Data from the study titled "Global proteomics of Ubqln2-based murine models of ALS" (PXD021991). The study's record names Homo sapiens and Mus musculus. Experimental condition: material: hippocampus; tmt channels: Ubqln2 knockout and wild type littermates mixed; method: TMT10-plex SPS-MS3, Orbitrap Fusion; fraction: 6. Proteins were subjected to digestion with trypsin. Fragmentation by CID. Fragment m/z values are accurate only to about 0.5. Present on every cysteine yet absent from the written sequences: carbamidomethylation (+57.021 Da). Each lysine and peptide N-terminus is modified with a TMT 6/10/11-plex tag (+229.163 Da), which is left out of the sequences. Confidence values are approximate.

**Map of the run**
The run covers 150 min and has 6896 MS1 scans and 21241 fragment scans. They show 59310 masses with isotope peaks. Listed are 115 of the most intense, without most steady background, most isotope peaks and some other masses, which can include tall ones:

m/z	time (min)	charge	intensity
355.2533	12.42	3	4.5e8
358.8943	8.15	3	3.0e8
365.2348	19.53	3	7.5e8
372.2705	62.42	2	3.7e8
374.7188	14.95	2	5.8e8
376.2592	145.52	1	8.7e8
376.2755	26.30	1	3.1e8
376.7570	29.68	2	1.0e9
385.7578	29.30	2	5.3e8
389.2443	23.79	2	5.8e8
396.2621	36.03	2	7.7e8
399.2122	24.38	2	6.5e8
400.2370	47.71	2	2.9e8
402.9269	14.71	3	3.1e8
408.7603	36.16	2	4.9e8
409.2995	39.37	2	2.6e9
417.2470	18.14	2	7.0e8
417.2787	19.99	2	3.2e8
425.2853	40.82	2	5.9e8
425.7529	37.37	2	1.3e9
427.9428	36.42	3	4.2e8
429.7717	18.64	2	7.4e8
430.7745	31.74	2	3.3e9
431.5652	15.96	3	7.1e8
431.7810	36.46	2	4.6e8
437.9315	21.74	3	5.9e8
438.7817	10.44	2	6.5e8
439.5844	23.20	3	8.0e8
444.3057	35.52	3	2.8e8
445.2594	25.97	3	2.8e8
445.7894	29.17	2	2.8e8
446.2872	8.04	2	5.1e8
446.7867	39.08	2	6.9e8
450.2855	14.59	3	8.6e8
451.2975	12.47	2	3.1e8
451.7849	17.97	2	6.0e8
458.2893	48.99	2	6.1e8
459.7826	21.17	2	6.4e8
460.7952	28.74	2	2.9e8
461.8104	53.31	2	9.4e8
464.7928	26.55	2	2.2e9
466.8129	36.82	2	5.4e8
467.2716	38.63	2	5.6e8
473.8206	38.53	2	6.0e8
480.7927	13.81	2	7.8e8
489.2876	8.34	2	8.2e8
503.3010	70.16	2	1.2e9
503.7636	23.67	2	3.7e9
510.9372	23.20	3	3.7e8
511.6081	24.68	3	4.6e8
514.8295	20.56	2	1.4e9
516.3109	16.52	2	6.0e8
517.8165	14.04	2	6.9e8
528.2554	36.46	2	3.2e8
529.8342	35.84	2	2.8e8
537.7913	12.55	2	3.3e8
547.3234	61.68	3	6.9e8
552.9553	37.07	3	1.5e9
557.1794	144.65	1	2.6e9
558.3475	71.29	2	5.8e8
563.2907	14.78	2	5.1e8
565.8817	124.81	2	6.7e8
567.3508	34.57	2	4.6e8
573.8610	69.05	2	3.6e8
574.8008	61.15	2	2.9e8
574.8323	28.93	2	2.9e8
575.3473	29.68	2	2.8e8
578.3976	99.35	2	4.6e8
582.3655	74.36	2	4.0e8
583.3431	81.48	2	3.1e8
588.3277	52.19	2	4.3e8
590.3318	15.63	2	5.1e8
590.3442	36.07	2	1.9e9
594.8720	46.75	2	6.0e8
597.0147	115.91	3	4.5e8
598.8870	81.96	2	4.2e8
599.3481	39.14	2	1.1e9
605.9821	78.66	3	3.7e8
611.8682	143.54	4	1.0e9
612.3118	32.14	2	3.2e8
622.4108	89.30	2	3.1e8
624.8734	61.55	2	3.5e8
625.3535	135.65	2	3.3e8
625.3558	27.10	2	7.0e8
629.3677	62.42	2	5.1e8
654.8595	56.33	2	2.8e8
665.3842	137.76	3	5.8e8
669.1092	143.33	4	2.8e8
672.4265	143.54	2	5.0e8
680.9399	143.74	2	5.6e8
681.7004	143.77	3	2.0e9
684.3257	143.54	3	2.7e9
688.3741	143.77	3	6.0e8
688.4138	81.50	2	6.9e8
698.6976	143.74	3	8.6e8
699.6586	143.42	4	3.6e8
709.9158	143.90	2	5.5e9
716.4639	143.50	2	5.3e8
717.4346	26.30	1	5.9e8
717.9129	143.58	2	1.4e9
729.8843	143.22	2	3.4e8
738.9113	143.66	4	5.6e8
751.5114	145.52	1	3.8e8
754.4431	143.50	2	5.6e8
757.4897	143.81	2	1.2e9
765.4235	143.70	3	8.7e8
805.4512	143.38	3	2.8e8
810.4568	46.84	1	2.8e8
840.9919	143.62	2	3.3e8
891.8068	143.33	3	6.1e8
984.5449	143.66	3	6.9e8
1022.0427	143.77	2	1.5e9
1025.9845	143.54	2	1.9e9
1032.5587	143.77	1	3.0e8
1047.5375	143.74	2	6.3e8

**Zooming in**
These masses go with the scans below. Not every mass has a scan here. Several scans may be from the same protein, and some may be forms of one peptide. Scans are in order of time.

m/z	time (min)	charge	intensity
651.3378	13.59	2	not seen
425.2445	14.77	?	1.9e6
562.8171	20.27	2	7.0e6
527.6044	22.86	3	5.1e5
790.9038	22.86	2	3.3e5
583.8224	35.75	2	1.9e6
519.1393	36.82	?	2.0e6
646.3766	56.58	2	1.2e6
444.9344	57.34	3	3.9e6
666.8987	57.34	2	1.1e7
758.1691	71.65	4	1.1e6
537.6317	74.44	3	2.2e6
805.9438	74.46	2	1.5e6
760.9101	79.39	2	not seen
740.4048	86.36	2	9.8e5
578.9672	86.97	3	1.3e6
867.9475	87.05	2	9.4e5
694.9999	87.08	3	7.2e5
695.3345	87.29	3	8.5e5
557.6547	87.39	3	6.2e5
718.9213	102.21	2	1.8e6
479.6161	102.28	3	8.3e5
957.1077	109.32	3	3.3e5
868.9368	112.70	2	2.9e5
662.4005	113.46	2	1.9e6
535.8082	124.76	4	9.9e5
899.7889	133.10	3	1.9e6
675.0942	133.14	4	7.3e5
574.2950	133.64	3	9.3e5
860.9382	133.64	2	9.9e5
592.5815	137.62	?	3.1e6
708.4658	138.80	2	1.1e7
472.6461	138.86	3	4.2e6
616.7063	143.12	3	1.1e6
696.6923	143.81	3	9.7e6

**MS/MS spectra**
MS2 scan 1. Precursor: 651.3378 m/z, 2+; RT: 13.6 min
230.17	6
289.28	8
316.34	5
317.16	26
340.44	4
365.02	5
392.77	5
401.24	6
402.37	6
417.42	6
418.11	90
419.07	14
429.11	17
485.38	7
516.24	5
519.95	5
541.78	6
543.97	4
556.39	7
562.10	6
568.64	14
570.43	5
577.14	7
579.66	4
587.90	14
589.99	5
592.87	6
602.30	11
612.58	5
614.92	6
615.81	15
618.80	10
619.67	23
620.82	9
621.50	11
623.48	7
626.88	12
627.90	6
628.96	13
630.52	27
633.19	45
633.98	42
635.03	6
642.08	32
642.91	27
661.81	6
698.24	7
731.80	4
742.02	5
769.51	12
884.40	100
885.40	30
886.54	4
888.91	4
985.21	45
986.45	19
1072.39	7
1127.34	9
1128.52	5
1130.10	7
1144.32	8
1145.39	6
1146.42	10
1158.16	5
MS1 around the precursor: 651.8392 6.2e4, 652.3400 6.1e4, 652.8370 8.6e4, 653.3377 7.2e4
Marked peaks: {"418.11": "y4", "985.21": "y11", "317.16": "b1", "485.38": "b3", "556.39": "b4", "698.24": "b6", "769.51": "b7", "884.40": "b8", "1127.34": "b11", "516.24": "y5-NH3", "289.28": "a1", "642.08": "prec-H2O^2+", "419.07": "y4 13C", "885.40": "b8 13C", "1128.52": "b11 13C"}
Peptide matches: {"SPAAAAADGGER": "99%"}
Source protein: Nuclear envelope pore membrane protein POM 121 (Pom121, Q8K3Z9)

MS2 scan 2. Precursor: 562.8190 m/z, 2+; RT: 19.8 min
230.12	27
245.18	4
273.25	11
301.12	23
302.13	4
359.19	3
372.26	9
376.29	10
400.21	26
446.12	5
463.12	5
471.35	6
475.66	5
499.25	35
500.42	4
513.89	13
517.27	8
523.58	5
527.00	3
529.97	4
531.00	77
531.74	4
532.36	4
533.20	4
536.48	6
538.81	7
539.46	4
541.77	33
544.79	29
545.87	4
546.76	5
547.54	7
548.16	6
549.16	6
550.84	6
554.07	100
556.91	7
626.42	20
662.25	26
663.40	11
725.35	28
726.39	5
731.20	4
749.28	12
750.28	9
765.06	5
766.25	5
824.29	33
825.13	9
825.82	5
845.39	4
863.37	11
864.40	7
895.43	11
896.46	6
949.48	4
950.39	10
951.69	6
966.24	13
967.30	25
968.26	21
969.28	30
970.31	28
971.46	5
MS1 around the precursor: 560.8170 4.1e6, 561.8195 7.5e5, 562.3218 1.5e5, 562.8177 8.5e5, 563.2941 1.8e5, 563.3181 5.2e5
Marked peaks: {"376.29": "y3", "463.12": "y4", "626.42": "y5", "725.35": "y6", "824.29": "y7", "301.12": "b1", "400.21": "b2", "499.25": "b3", "662.25": "b4", "749.28": "b5", "863.37": "b6", "950.39": "b7", "446.12": "y4-NH3", "731.20": "b5-H2O", "845.39": "b6-H2O", "273.25": "a1", "372.26": "a2", "471.35": "a3", "554.07": "prec-H2O^2+", "500.42": "b3 13C", "663.40": "b4 13C", "726.39": "y6 13C", "825.13": "y7 13C", "864.40": "b6 13C"}
Peptide matches: {"AVVYSNSR": "99%"}
Source protein: Trafficking protein particle complex subunit 10 (Trappc10, Q3TLI0)

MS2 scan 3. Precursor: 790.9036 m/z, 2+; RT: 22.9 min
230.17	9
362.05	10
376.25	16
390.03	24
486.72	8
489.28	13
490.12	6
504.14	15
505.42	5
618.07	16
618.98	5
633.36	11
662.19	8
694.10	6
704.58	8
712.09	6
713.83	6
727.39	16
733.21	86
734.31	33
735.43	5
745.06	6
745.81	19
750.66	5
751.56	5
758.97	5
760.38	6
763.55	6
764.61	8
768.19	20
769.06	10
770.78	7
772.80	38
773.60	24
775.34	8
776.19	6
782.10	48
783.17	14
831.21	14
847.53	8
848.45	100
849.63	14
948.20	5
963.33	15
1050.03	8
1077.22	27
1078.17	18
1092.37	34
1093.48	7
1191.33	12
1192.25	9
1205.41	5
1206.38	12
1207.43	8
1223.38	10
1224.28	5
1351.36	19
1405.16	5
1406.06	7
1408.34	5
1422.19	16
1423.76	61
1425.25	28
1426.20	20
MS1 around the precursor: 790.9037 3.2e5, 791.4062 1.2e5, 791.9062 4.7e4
Marked peaks: {"376.25": "y1", "504.14": "y2", "633.36": "y3", "734.31": "y4", "848.45": "y5", "963.33": "y6", "1092.37": "y7", "1191.33": "y8", "390.03": "b1", "489.28": "b2", "618.07": "b3", "733.21": "b4", "948.20": "b6", "1077.22": "b7", "1205.41": "b8", "831.21": "y5-NH3", "362.05": "a1", "782.10": "prec-H2O^2+", "618.98": "b3 13C", "735.43": "y4 13C", "849.63": "y5 13C", "1078.17": "b7 13C", "1093.48": "y7 13C", "1192.25": "y8 13C"}
Peptide matches: {"CVEDNTEQK": "99%"}
Source protein: L-seryl-tRNA(Sec) kinase (Pstk, Q8BP74)

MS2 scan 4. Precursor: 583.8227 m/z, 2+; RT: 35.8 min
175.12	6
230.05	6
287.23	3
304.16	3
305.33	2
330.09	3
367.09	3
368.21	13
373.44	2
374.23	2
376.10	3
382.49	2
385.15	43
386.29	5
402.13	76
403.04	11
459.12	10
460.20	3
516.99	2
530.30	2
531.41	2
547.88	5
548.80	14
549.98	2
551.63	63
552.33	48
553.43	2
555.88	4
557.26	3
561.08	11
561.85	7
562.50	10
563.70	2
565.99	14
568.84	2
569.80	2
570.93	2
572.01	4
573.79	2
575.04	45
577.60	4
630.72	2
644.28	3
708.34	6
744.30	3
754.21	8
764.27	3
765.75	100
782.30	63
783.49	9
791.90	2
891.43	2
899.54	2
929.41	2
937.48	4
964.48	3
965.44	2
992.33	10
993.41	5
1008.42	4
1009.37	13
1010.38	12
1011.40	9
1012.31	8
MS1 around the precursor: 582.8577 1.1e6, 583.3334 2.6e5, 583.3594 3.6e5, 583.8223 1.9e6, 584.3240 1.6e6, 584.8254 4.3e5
Marked peaks: {"175.12": "y1", "385.15": "y3", "708.34": "y6", "287.23": "b1", "402.13": "b2", "459.12": "b3", "782.30": "b6", "992.33": "b8", "367.09": "y3-H2O", "368.21": "y3-NH3", "764.27": "b6-H2O", "964.48": "a8", "575.04": "prec-H2O^2+", "386.29": "y3 13C", "403.04": "b2 13C", "460.20": "b3 13C", "783.49": "b6 13C", "993.41": "b8 13C"}
Peptide matches: {"GDGPPEPLR": "95%"}
Source protein: E3 ubiquitin-protein ligase TRIM35 (Trim35, Q8C006)

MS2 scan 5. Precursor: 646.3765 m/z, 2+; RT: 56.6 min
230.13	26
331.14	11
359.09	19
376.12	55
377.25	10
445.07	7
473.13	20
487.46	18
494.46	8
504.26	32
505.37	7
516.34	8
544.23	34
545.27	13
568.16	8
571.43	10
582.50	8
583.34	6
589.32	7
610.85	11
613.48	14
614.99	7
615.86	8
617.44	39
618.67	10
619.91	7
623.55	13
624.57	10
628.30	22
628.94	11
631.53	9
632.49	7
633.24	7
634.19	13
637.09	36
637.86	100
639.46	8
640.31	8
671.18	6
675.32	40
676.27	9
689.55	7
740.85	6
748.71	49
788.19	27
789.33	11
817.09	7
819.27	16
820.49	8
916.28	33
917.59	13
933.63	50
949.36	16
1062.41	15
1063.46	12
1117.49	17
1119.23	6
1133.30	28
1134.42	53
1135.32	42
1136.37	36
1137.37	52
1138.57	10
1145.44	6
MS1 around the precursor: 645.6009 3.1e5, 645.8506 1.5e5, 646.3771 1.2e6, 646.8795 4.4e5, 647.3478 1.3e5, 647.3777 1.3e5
Marked peaks: {"376.12": "y1", "504.26": "y2", "617.44": "y3", "748.71": "y4", "819.27": "y5", "933.63": "y6", "359.09": "b1", "473.13": "b2", "544.23": "b3", "675.32": "b4", "788.19": "b5", "916.28": "b6", "331.14": "a1", "445.07": "a2", "516.34": "a3", "637.09": "prec-H2O^2+", "377.25": "y1 13C", "505.37": "y2 13C", "545.27": "b3 13C", "676.27": "b4 13C", "789.33": "b5 13C"}
Peptide matches: {"ENAMLQK": "99%"}
Source protein: Kinesin-like protein KIF21B (Kif21b, Q9QXL1)

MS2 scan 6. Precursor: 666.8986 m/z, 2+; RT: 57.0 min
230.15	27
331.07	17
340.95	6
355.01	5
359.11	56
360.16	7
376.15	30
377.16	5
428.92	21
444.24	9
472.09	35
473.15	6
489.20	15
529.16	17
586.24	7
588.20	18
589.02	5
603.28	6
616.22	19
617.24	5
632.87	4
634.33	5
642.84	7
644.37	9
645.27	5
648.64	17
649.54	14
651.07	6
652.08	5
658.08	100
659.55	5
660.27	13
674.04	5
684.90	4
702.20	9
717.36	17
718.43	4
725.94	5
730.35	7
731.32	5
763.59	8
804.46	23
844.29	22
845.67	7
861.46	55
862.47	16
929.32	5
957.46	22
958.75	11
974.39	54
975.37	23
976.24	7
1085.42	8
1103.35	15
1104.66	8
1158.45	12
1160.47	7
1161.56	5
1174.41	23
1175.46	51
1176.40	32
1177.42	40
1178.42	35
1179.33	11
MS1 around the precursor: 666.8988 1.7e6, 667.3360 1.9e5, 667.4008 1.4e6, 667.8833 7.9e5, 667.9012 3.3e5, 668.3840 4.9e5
Marked peaks: {"376.15": "y1", "489.20": "y2", "603.28": "y3", "660.27": "y4", "717.36": "y5", "804.46": "y6", "861.46": "y7", "974.39": "y8", "359.11": "b1", "472.09": "b2", "529.16": "b3", "616.22": "b4", "730.35": "b6", "844.29": "b7", "586.24": "y3-NH3", "331.07": "a1", "444.24": "a2", "588.20": "a4", "929.32": "a8", "957.46": "b8 or y8-NH3", "658.08": "prec-H2O^2+", "360.16": "b1 13C", "377.16": "y1 13C", "473.15": "b2 13C", "617.24": "b4 13C", "718.43": "y5 13C", "862.47": "y7 13C", "975.37": "y8 13C"}
Peptide matches: {"ELGSGGNLK": "85%", "ELGSGGNIK": "10%"}
Source protein: Protein TANC2 (Tanc2, A2A690)

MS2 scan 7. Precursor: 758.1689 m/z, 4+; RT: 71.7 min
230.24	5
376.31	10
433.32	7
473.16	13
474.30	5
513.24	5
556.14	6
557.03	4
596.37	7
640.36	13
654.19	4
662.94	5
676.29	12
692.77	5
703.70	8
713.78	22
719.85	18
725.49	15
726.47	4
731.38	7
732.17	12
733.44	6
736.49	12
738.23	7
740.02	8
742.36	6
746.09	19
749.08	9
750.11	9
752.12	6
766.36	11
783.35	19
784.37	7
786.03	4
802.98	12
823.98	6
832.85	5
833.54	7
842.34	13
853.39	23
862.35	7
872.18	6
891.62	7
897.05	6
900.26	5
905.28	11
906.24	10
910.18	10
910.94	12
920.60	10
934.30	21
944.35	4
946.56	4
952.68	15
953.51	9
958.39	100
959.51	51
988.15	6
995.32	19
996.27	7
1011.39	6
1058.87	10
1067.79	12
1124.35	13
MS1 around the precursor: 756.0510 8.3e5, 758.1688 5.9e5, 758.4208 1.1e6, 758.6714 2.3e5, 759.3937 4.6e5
Marked peaks: {"376.31": "y1", "473.16": "y2", "783.35": "y5", "662.94": "y10^2+", "713.78": "y11^2+", "842.34": "y13^2+", "905.28": "y22^3+", "676.29": "b5", "872.18": "b7", "738.23": "b11^2+", "802.98": "b12^2+", "910.94": "b14^2+", "1067.79": "b17^2+", "1124.35": "b18^2+", "766.36": "y5-NH3", "853.39": "b13^2+ or b21^3+", "474.30": "y2 13C", "784.37": "y5 13C"}
Peptide matches: {"SQSGSPVR(+28.03)YQQETNVSQLPGRPK": "70%"}
Source protein: Protein TANC2 (Tanc2, A2A690), if the peptide is right

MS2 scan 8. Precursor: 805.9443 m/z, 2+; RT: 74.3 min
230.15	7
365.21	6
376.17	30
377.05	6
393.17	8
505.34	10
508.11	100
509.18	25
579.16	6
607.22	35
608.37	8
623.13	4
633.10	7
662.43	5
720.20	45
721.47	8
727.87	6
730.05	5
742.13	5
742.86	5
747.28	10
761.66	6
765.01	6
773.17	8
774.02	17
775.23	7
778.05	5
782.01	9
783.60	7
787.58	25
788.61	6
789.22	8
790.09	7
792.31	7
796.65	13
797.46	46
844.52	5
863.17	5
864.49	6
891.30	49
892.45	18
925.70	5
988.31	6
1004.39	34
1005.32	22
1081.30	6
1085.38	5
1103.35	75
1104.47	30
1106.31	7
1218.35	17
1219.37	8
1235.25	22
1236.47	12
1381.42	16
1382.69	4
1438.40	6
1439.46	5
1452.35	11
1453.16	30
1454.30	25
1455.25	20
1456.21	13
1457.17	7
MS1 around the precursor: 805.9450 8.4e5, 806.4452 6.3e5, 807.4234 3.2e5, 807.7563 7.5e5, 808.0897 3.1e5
Marked peaks: {"376.17": "y1", "505.34": "y2", "633.10": "y3", "747.28": "y4", "891.30": "y6", "1004.39": "y7", "1103.35": "y8", "393.17": "b1", "508.11": "b2", "607.22": "b3", "720.20": "b4", "1106.31": "b8", "1085.38": "y8-H2O", "789.22": "b5-H2O", "365.21": "a1", "579.16": "a3", "1218.35": "y9 or b9-NH3", "796.65": "prec-H2O^2+", "377.05": "y1 13C", "509.18": "b2 13C", "608.37": "b3 13C", "892.45": "y6 13C", "1005.32": "y7 13C", "1104.47": "y8 13C"}
Peptide matches: {"YDVLSGNQEK": "99%"}
Source protein: Synaptic vesicle 2-related protein (Svop, Q8BFT9)

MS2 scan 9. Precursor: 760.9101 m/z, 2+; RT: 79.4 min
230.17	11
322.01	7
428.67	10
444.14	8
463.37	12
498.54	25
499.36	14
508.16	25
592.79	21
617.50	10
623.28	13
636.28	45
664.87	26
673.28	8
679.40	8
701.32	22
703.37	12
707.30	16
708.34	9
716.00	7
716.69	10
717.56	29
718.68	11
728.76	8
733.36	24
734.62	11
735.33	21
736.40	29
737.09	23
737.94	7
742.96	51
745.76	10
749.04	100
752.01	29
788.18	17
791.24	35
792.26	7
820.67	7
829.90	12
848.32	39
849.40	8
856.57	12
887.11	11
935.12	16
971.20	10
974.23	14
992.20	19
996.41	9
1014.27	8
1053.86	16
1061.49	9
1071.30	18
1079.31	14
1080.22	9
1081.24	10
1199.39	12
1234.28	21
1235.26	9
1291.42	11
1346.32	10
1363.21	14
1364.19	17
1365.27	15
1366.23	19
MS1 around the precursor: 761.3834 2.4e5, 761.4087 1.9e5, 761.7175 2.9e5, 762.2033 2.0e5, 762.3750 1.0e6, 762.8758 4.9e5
Marked peaks: {"322.01": "y2", "636.28": "y5", "733.36": "y6", "1234.28": "y11", "701.32": "b5", "788.18": "b6", "1071.30": "b9", "1199.39": "b10", "716.00": "y6-NH3", "673.28": "a5", "752.01": "prec-H2O^2+", "1235.26": "y11 13C"}
Peptide matches: {"GPGPYSPSVQFR": "98%"}
Source protein: Receptor-type tyrosine-protein phosphatase delta (Ptprd, Q64487)

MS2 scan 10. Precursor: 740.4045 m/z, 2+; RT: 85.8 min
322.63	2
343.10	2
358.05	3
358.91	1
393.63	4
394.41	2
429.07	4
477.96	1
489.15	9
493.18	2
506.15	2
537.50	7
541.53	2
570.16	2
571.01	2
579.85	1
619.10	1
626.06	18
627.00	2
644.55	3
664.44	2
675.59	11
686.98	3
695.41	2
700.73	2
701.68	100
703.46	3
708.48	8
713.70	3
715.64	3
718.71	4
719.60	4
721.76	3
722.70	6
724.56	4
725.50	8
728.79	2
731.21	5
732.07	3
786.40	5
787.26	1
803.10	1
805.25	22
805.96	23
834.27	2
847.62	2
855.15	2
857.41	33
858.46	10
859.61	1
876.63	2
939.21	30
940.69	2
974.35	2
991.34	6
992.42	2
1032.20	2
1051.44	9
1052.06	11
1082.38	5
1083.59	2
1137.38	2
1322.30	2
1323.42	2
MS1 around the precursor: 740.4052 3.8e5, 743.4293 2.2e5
Marked peaks: {"489.15": "y4", "343.10": "b1", "991.34": "b6", "992.42": "b6 13C"}
Peptide matches: {"LYLQEDSNLR": "90%"}
Source protein: NACHT and WD repeat domain-containing protein 2 (Nwd2, Q6P5U7)

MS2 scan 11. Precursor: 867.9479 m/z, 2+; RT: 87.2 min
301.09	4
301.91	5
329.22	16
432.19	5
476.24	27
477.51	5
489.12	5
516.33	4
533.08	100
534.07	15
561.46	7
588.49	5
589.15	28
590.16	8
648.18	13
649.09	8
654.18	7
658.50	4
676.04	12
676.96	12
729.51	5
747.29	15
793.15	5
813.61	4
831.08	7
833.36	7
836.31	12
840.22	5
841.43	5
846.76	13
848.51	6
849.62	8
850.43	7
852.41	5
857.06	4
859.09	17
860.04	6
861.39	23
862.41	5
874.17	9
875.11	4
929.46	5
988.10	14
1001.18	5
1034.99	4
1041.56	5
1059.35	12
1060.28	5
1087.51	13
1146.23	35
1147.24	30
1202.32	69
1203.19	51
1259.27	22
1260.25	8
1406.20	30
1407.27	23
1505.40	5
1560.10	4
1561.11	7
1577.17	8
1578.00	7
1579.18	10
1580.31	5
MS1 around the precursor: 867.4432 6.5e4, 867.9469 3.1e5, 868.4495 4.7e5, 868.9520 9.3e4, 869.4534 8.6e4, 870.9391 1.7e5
Marked peaks: {"432.19": "y4", "533.08": "y5", "648.18": "y6", "874.17": "y8", "988.10": "y9", "1059.35": "y10", "1146.23": "y11", "1259.27": "y12", "1406.20": "y13", "329.22": "b1", "476.24": "b2", "589.15": "b3", "676.04": "b4", "747.29": "b5", "861.39": "b6", "1087.51": "b8", "1202.32": "b9", "857.06": "y8-NH3", "301.09": "a1", "833.36": "a6", "859.09": "prec-H2O^2+", "534.07": "y5 13C", "590.16": "b3 13C", "862.41": "b6 13C", "875.11": "y8 13C", "1060.28": "y10 13C", "1147.24": "y11 13C", "1203.19": "b9 13C", "1260.25": "y12 13C", "1407.27": "y13 13C"}
Peptide matches: {"VFISANPEDTGAER": "99%"}
Source protein: NACHT and WD repeat domain-containing protein 2 (Nwd2, Q6P5U7)

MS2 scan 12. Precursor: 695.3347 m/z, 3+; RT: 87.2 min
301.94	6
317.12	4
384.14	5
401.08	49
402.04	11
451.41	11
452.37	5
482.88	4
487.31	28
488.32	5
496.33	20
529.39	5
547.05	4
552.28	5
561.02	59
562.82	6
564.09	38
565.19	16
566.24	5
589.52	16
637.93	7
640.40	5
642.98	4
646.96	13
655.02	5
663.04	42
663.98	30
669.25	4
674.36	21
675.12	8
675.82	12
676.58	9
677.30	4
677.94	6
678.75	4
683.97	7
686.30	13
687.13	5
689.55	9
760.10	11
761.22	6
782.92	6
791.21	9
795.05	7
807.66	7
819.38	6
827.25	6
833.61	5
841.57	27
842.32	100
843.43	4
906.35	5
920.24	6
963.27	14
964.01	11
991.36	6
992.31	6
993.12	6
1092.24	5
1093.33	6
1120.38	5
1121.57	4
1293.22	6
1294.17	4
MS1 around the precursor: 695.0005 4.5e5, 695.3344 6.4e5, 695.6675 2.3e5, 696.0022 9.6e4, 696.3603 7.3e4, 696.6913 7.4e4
Marked peaks: {"401.08": "y3", "564.09": "y4", "791.21": "y6", "906.35": "y7", "963.27": "y8", "1092.24": "y9", "317.12": "b1", "819.38": "b5", "920.24": "b6", "991.36": "b7", "496.33": "b7^2+", "1120.38": "b8", "589.52": "b9^2+", "646.96": "b10^2+", "760.10": "b12^2+", "842.32": "b13^2+", "561.02": "b8^2+ or b3", "402.04": "y3 13C", "565.19": "y4 13C", "1121.57": "b8 13C"}
Peptide matches: {"SPFEETAEGDVQYPER at M+1": "99%"}
Source protein: Lysosomal-trafficking regulator (Lyst, P97412)

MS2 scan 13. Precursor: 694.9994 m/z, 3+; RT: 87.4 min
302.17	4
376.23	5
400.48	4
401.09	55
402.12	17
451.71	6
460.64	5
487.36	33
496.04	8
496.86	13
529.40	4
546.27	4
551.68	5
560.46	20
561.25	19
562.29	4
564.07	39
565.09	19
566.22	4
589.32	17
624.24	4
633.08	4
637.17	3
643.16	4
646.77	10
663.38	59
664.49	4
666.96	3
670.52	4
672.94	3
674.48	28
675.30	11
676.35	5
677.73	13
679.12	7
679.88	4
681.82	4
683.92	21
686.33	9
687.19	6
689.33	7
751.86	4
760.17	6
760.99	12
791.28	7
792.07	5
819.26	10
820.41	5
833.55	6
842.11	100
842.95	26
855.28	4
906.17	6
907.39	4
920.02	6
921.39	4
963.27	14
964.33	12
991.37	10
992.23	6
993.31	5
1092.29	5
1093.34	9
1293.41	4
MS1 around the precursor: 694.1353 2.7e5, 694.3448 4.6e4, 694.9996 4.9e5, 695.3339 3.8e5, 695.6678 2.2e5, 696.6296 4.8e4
Marked peaks: {"401.09": "y3", "564.07": "y4", "791.28": "y6", "963.27": "y8", "1092.29": "y9", "819.26": "b5", "991.37": "b7", "560.46": "b8^2+", "589.32": "b9^2+", "646.77": "b10^2+", "842.11": "b13^2+", "551.68": "b8-H2O^2+", "402.12": "y3 13C", "565.09": "y4 13C", "820.41": "b5 13C", "992.23": "b7 13C"}
Peptide matches: {"SPFEETAEGDVQYPER": "99%"}
Source protein: Lysosomal-trafficking regulator (Lyst, P97412)

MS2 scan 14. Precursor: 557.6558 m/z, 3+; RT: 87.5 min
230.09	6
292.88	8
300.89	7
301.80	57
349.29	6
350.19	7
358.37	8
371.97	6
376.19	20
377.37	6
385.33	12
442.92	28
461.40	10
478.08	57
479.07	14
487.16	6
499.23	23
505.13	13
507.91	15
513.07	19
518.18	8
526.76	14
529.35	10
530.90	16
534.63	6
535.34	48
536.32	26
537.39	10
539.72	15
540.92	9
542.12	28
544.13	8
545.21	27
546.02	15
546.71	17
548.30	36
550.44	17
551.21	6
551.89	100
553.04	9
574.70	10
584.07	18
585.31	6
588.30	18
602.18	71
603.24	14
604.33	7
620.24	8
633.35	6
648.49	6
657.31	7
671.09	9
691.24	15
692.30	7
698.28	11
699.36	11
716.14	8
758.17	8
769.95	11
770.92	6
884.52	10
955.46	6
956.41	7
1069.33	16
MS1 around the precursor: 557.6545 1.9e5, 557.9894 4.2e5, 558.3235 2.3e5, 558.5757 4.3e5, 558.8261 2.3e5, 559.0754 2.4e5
Marked peaks: {"376.19": "y1", "505.13": "y2", "602.18": "y3", "301.80": "y3^2+", "716.14": "y4", "544.13": "y8^2+", "698.28": "b4", "884.52": "b6", "955.46": "b7", "478.08": "b7^2+", "535.34": "b8^2+", "648.49": "b10^2+", "956.41": "y7-NH3", "534.63": "y8-H2O^2+", "574.70": "b9-H2O^2+", "385.33": "b5^2+ or y5-H2O^2+", "584.07": "b9^2+ or y3-H2O", "1069.33": "b8 or y8-NH3", "551.89": "prec-H2O^3+", "377.37": "y1 13C", "603.24": "y3 13C"}
Peptide matches: {"LQNIADANPEK": "99%"}
Source protein: Lysosomal-trafficking regulator (Lyst, P97412)

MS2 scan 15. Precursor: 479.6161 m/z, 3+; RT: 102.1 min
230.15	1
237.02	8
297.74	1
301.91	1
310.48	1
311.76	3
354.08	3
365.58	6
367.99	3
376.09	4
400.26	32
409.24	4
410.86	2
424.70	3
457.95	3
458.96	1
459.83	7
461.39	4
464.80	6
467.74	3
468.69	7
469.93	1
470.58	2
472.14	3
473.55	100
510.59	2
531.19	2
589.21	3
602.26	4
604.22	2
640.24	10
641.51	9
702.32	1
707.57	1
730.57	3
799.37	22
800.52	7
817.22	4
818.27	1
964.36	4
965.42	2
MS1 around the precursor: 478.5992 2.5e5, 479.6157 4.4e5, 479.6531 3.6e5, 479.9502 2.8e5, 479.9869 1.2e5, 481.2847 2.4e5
Marked peaks: {"376.09": "y1", "237.02": "y2^2+", "354.08": "y4^2+", "467.74": "y6^2+", "365.58": "b4^2+", "817.22": "b5", "964.36": "b6", "531.19": "b7^2+", "799.37": "b5-H2O", "400.26": "b5-H2O^2+", "800.52": "b5-H2O 13C", "818.27": "b5 13C", "965.42": "b6 13C"}
Peptide matches: {"CLVQSFPK": "99%"}
Source protein: NACHT and WD repeat domain-containing protein 2 (Nwd2, Q6P5U7)

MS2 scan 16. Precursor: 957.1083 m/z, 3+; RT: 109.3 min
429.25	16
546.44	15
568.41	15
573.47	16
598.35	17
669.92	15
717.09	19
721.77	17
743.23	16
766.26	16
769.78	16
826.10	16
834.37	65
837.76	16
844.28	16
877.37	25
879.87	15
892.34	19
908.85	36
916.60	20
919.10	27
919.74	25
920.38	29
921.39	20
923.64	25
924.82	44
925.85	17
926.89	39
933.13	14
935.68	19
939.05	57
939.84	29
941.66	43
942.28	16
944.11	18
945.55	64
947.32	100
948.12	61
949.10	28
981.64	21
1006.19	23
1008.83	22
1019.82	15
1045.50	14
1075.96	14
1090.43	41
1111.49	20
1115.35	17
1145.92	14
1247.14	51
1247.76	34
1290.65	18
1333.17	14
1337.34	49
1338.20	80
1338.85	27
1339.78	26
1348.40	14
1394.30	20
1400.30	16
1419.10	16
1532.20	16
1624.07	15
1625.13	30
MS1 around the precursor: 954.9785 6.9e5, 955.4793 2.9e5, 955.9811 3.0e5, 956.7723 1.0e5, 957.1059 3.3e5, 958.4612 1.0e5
Marked peaks: {"877.37": "y7", "1006.19": "y8", "1337.34": "y11", "769.78": "y13^2+", "834.37": "b6", "947.32": "b7", "1247.14": "b21^2+", "1290.65": "b22^2+", "766.26": "b13^2+ or y20^3+", "948.12": "b7 13C"}
Peptide matches: {"GTANTCIPSISSIGNCECFGHSNR at M+1": "99%"}
Source protein: Netrin-G1 (Ntng1, Q8R4G0)

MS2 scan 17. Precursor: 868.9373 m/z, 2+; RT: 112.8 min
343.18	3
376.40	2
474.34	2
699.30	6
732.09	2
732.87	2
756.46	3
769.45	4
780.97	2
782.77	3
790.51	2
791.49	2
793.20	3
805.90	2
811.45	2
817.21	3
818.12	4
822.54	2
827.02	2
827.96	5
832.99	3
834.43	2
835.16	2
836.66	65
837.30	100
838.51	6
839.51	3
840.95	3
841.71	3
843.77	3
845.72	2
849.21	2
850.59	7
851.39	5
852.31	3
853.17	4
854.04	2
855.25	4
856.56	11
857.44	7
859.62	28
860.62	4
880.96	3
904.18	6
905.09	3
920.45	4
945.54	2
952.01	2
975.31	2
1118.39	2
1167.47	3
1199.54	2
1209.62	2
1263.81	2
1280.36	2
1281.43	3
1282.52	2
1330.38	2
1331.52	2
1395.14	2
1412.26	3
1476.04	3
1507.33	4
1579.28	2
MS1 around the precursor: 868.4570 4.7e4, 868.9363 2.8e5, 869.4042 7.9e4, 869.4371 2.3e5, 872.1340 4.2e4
Marked peaks: {"376.40": "y1", "343.18": "b1", "474.34": "b2", "859.62": "prec-H2O^2+"}
Peptide matches: {"LMEEGDM(+15.99)FYK": "80%", "LM(+15.99)EEGDMFYK": "5%"}
Source protein: Protein TANC2 (Tanc2, A2A690)

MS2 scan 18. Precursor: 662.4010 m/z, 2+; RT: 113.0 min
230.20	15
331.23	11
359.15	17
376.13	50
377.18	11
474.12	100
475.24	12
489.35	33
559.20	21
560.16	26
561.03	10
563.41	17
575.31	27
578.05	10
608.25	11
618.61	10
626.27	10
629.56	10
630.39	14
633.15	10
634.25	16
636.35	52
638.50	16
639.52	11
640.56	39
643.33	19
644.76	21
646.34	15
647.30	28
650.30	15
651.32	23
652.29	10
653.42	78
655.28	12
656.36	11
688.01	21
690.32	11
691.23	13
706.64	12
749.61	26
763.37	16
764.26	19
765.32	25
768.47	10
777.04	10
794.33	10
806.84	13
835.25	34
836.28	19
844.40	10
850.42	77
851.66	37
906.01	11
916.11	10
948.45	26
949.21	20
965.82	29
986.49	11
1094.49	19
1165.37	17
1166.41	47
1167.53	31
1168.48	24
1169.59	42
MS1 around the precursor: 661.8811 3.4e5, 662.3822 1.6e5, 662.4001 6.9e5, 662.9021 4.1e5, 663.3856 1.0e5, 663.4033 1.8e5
Marked peaks: {"376.13": "y1", "489.35": "y2", "636.35": "y3", "749.61": "y4", "850.42": "y5", "359.15": "b1", "474.12": "b2", "575.31": "b3", "835.25": "b5", "948.45": "b6", "331.23": "a1", "653.42": "prec-H2O^2+", "377.18": "y1 13C", "475.24": "b2 13C", "836.28": "b5 13C"}
Peptide matches: {"EDTLFLK": "99%"}
Source protein: Tax1-binding protein 1 homolog (Tax1bp1, Q3UKC1)

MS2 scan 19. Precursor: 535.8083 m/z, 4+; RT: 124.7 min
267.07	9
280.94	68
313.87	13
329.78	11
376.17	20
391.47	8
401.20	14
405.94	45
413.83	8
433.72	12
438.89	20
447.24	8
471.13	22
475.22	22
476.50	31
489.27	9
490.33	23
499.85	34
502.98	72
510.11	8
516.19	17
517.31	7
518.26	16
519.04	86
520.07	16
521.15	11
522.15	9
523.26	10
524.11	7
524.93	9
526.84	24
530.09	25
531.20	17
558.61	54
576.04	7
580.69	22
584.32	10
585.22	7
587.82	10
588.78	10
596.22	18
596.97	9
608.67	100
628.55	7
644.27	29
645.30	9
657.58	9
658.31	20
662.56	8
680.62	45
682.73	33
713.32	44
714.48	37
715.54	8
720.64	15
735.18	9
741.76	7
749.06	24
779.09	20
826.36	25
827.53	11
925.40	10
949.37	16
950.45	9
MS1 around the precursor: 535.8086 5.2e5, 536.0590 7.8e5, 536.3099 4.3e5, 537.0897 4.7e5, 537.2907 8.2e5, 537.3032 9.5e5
Marked peaks: {"401.20": "y3", "516.19": "y4", "644.27": "y5", "949.37": "y8", "475.22": "y8^2+", "608.67": "y10^2+", "405.94": "y10^3+", "476.50": "y12^3+", "779.09": "y13^2+", "471.13": "b2", "584.32": "b3", "713.32": "b4", "826.36": "b5", "413.83": "b5^2+", "925.40": "b6", "596.22": "b8^2+", "680.62": "b10^2+", "749.06": "b11^2+", "499.85": "b11^3+", "517.31": "y4 13C", "645.30": "y5 13C", "827.53": "b5 13C", "950.45": "y8 13C"}
Peptide matches: {"QILEIVHEPAHQDILR": "99%"}
Source protein: Lysosomal-trafficking regulator (Lyst, P97412)

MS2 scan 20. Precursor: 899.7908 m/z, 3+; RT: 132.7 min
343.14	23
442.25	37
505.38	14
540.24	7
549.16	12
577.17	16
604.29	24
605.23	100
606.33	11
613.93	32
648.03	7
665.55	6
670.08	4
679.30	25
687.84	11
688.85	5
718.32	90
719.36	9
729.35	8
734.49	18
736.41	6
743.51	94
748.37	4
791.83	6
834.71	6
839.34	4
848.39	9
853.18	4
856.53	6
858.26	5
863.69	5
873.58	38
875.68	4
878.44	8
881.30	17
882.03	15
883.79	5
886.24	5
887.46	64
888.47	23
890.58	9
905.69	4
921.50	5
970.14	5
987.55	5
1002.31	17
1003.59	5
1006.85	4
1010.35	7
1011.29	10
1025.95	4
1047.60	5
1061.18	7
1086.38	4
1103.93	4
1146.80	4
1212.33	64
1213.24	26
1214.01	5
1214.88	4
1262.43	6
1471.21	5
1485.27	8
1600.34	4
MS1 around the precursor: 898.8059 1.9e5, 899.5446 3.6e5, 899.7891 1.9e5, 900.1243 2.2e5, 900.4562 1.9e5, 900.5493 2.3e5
Marked peaks: {"577.17": "y5", "887.46": "y9", "1002.31": "y10", "1212.33": "y12", "736.41": "y14^2+", "1047.60": "y20^2+", "505.38": "b2", "604.29": "b3", "873.58": "b6", "1010.35": "b7", "613.93": "b9^2+", "679.30": "b10^2+", "743.51": "b11^2+", "848.39": "b13^2+", "1061.18": "b18^2+", "1262.43": "b22^2+", "856.53": "b6-NH3", "734.49": "b11-H2O^2+", "549.16": "b8^2+ or y11-H2O^2+", "888.47": "y9 13C", "1213.24": "y12 13C"}
Peptide matches: {"FQVPTAHSEMQPLDPAAASISDR": "99%"}
Source protein: 2310028H24Rik protein (Fam219a, A2ANP1)

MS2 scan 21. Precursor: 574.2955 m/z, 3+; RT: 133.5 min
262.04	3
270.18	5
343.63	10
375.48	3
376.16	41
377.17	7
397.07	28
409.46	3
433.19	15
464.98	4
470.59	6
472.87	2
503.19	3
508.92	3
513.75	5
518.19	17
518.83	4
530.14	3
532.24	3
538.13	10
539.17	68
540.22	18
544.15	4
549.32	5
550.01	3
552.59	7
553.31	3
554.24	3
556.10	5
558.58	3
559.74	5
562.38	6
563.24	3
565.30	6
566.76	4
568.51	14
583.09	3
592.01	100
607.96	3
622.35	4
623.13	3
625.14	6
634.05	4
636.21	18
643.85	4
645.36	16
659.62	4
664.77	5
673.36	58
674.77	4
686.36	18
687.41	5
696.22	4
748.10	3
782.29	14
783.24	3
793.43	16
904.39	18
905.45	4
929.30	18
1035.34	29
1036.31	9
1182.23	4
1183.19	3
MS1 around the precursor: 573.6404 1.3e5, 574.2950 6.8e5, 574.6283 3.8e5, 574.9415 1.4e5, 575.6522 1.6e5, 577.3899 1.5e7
Marked peaks: {"376.16": "y1", "539.17": "y2", "270.18": "y2^2+", "686.36": "y3", "343.63": "y3^2+", "559.74": "y7^2+", "904.39": "b6", "1035.34": "b7", "518.19": "b7^2+", "592.01": "b8^2+", "673.36": "b9^2+", "568.51": "prec-H2O^3+", "377.17": "y1 13C", "540.22": "y2 13C", "687.41": "y3 13C", "905.45": "b6 13C", "1036.31": "b7 13C"}
Peptide matches: {"LMEEGDMFYK": "99%"}
Source protein: Protein TANC2 (Tanc2, A2A690)

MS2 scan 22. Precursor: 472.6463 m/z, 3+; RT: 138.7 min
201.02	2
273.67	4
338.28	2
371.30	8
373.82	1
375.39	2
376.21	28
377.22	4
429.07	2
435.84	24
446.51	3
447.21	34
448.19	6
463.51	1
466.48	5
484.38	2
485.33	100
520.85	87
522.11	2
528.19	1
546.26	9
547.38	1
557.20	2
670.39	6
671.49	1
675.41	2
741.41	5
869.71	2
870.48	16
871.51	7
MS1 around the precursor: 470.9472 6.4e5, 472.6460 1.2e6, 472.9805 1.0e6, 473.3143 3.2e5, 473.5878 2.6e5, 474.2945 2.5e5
Marked peaks: {"376.21": "y1", "447.21": "y2", "546.26": "y3", "273.67": "y3^2+", "670.39": "b4", "741.41": "b5", "371.30": "b5^2+", "870.48": "b6", "435.84": "b6^2+", "485.33": "b7^2+", "520.85": "b8^2+", "466.48": "prec-H2O^3+", "377.22": "y1 13C", "448.19": "y2 13C", "547.38": "y3 13C", "671.49": "b4 13C", "871.51": "b6 13C"}
Peptide matches: {"TLLLAEVAK": "99%"}
Source protein: NACHT and WD repeat domain-containing protein 2 (Nwd2, Q6P5U7)

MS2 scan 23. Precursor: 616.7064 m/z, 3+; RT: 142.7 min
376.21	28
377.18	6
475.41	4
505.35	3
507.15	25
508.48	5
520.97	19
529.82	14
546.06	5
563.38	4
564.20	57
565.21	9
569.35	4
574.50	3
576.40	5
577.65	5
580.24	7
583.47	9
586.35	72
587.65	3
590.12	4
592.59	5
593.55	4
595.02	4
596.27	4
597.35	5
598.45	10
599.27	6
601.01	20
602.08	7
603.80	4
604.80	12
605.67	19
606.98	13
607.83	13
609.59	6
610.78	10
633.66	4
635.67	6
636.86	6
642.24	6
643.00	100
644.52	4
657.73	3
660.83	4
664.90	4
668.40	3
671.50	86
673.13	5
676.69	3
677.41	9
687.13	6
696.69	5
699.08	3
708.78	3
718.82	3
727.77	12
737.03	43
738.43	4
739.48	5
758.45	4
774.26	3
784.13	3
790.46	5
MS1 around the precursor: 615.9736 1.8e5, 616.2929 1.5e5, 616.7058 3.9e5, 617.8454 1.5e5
Marked peaks: {"376.21": "y1", "507.15": "y2", "564.20": "y3", "677.41": "y4", "790.46": "y5", "529.82": "b8^2+", "586.35": "b9^2+", "643.00": "b10^2+", "671.50": "b11^2+", "737.03": "b12^2+", "520.97": "b8-H2O^2+", "610.78": "prec-H2O^3+", "377.18": "y1 13C", "565.21": "y3 13C"}
Peptide matches: {"QITTAQSVILGMK": "99%"}
Source protein: NACHT and WD repeat domain-containing protein 2 (Nwd2, Q6P5U7)

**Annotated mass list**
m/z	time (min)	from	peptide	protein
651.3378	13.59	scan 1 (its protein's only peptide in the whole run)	SPAAAAADGGER	Pom121 (rests on one peptide)
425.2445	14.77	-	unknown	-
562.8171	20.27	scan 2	AVVYSNSR	Trappc10
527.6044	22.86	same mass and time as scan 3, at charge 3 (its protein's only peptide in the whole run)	CVEDNTEQK	Pstk (rests on one peptide)
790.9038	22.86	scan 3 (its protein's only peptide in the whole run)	CVEDNTEQK	Pstk (rests on one peptide)
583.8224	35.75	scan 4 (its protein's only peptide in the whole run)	GDGPPEPLR	Trim35 (rests on one peptide)
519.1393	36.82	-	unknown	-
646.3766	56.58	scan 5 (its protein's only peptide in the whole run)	ENAMLQK	Kif21b (rests on one peptide)
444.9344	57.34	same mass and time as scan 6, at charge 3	ELGSGGNLK	Tanc2
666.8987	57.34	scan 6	ELGSGGNLK	Tanc2
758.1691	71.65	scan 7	SQSGSPVR(+28.03)YQQETNVSQLPGRPK (uncertain)	Tanc2, if the peptide is right
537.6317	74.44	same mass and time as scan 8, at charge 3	YDVLSGNQEK	Svop
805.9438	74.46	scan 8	YDVLSGNQEK	Svop
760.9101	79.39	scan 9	GPGPYSPSVQFR	Ptprd
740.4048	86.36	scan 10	LYLQEDSNLR	Nwd2
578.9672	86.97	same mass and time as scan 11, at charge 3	VFISANPEDTGAER	Nwd2
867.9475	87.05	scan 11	VFISANPEDTGAER	Nwd2
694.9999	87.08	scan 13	SPFEETAEGDVQYPER	Lyst
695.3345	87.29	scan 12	SPFEETAEGDVQYPER at M+1	Lyst
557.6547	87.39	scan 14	LQNIADANPEK	Lyst
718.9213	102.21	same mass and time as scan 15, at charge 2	CLVQSFPK	Nwd2
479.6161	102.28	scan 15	CLVQSFPK	Nwd2
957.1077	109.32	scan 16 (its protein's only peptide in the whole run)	GTANTCIPSISSIGNCECFGHSNR at M+1	Ntng1 (rests on one peptide)
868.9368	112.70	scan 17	LMEEGDM(+15.99)FYK (site uncertain)	Tanc2
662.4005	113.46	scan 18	EDTLFLK	Tax1bp1
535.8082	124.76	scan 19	QILEIVHEPAHQDILR	Lyst
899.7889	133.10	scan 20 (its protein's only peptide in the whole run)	FQVPTAHSEMQPLDPAAASISDR	Fam219a (rests on one peptide)
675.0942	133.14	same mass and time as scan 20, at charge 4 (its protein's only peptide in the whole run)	FQVPTAHSEMQPLDPAAASISDR	Fam219a (rests on one peptide)
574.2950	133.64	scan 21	LMEEGDMFYK	Tanc2
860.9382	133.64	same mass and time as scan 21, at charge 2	LMEEGDMFYK	Tanc2
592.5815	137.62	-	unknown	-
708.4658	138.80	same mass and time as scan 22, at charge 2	TLLLAEVAK	Nwd2
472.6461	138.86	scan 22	TLLLAEVAK	Nwd2
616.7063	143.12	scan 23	QITTAQSVILGMK	Nwd2
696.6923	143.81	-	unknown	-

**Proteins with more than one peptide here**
- Scans 6, 17 and 21: 2 peptides of Protein TANC2 (Tanc2, A2A690). These scans cover residues 204-212 and 1247-1256 of its 1994 residues. Scan 7 may belong here too.
- Scans 10, 11, 15, 22 and 23: 5 peptides of NACHT and WD repeat domain-containing protein 2 (Nwd2, Q6P5U7). These scans cover residues 43-56, 423-431, 480-487, 744-753 and 1004-1016 of its 1742 residues.
- Scans 12, 13, 14 and 19: 3 peptides of Lysosomal-trafficking regulator (Lyst, P97412). These scans cover residues 531-546, 2126-2136 and 2750-2765 of its 3788 residues.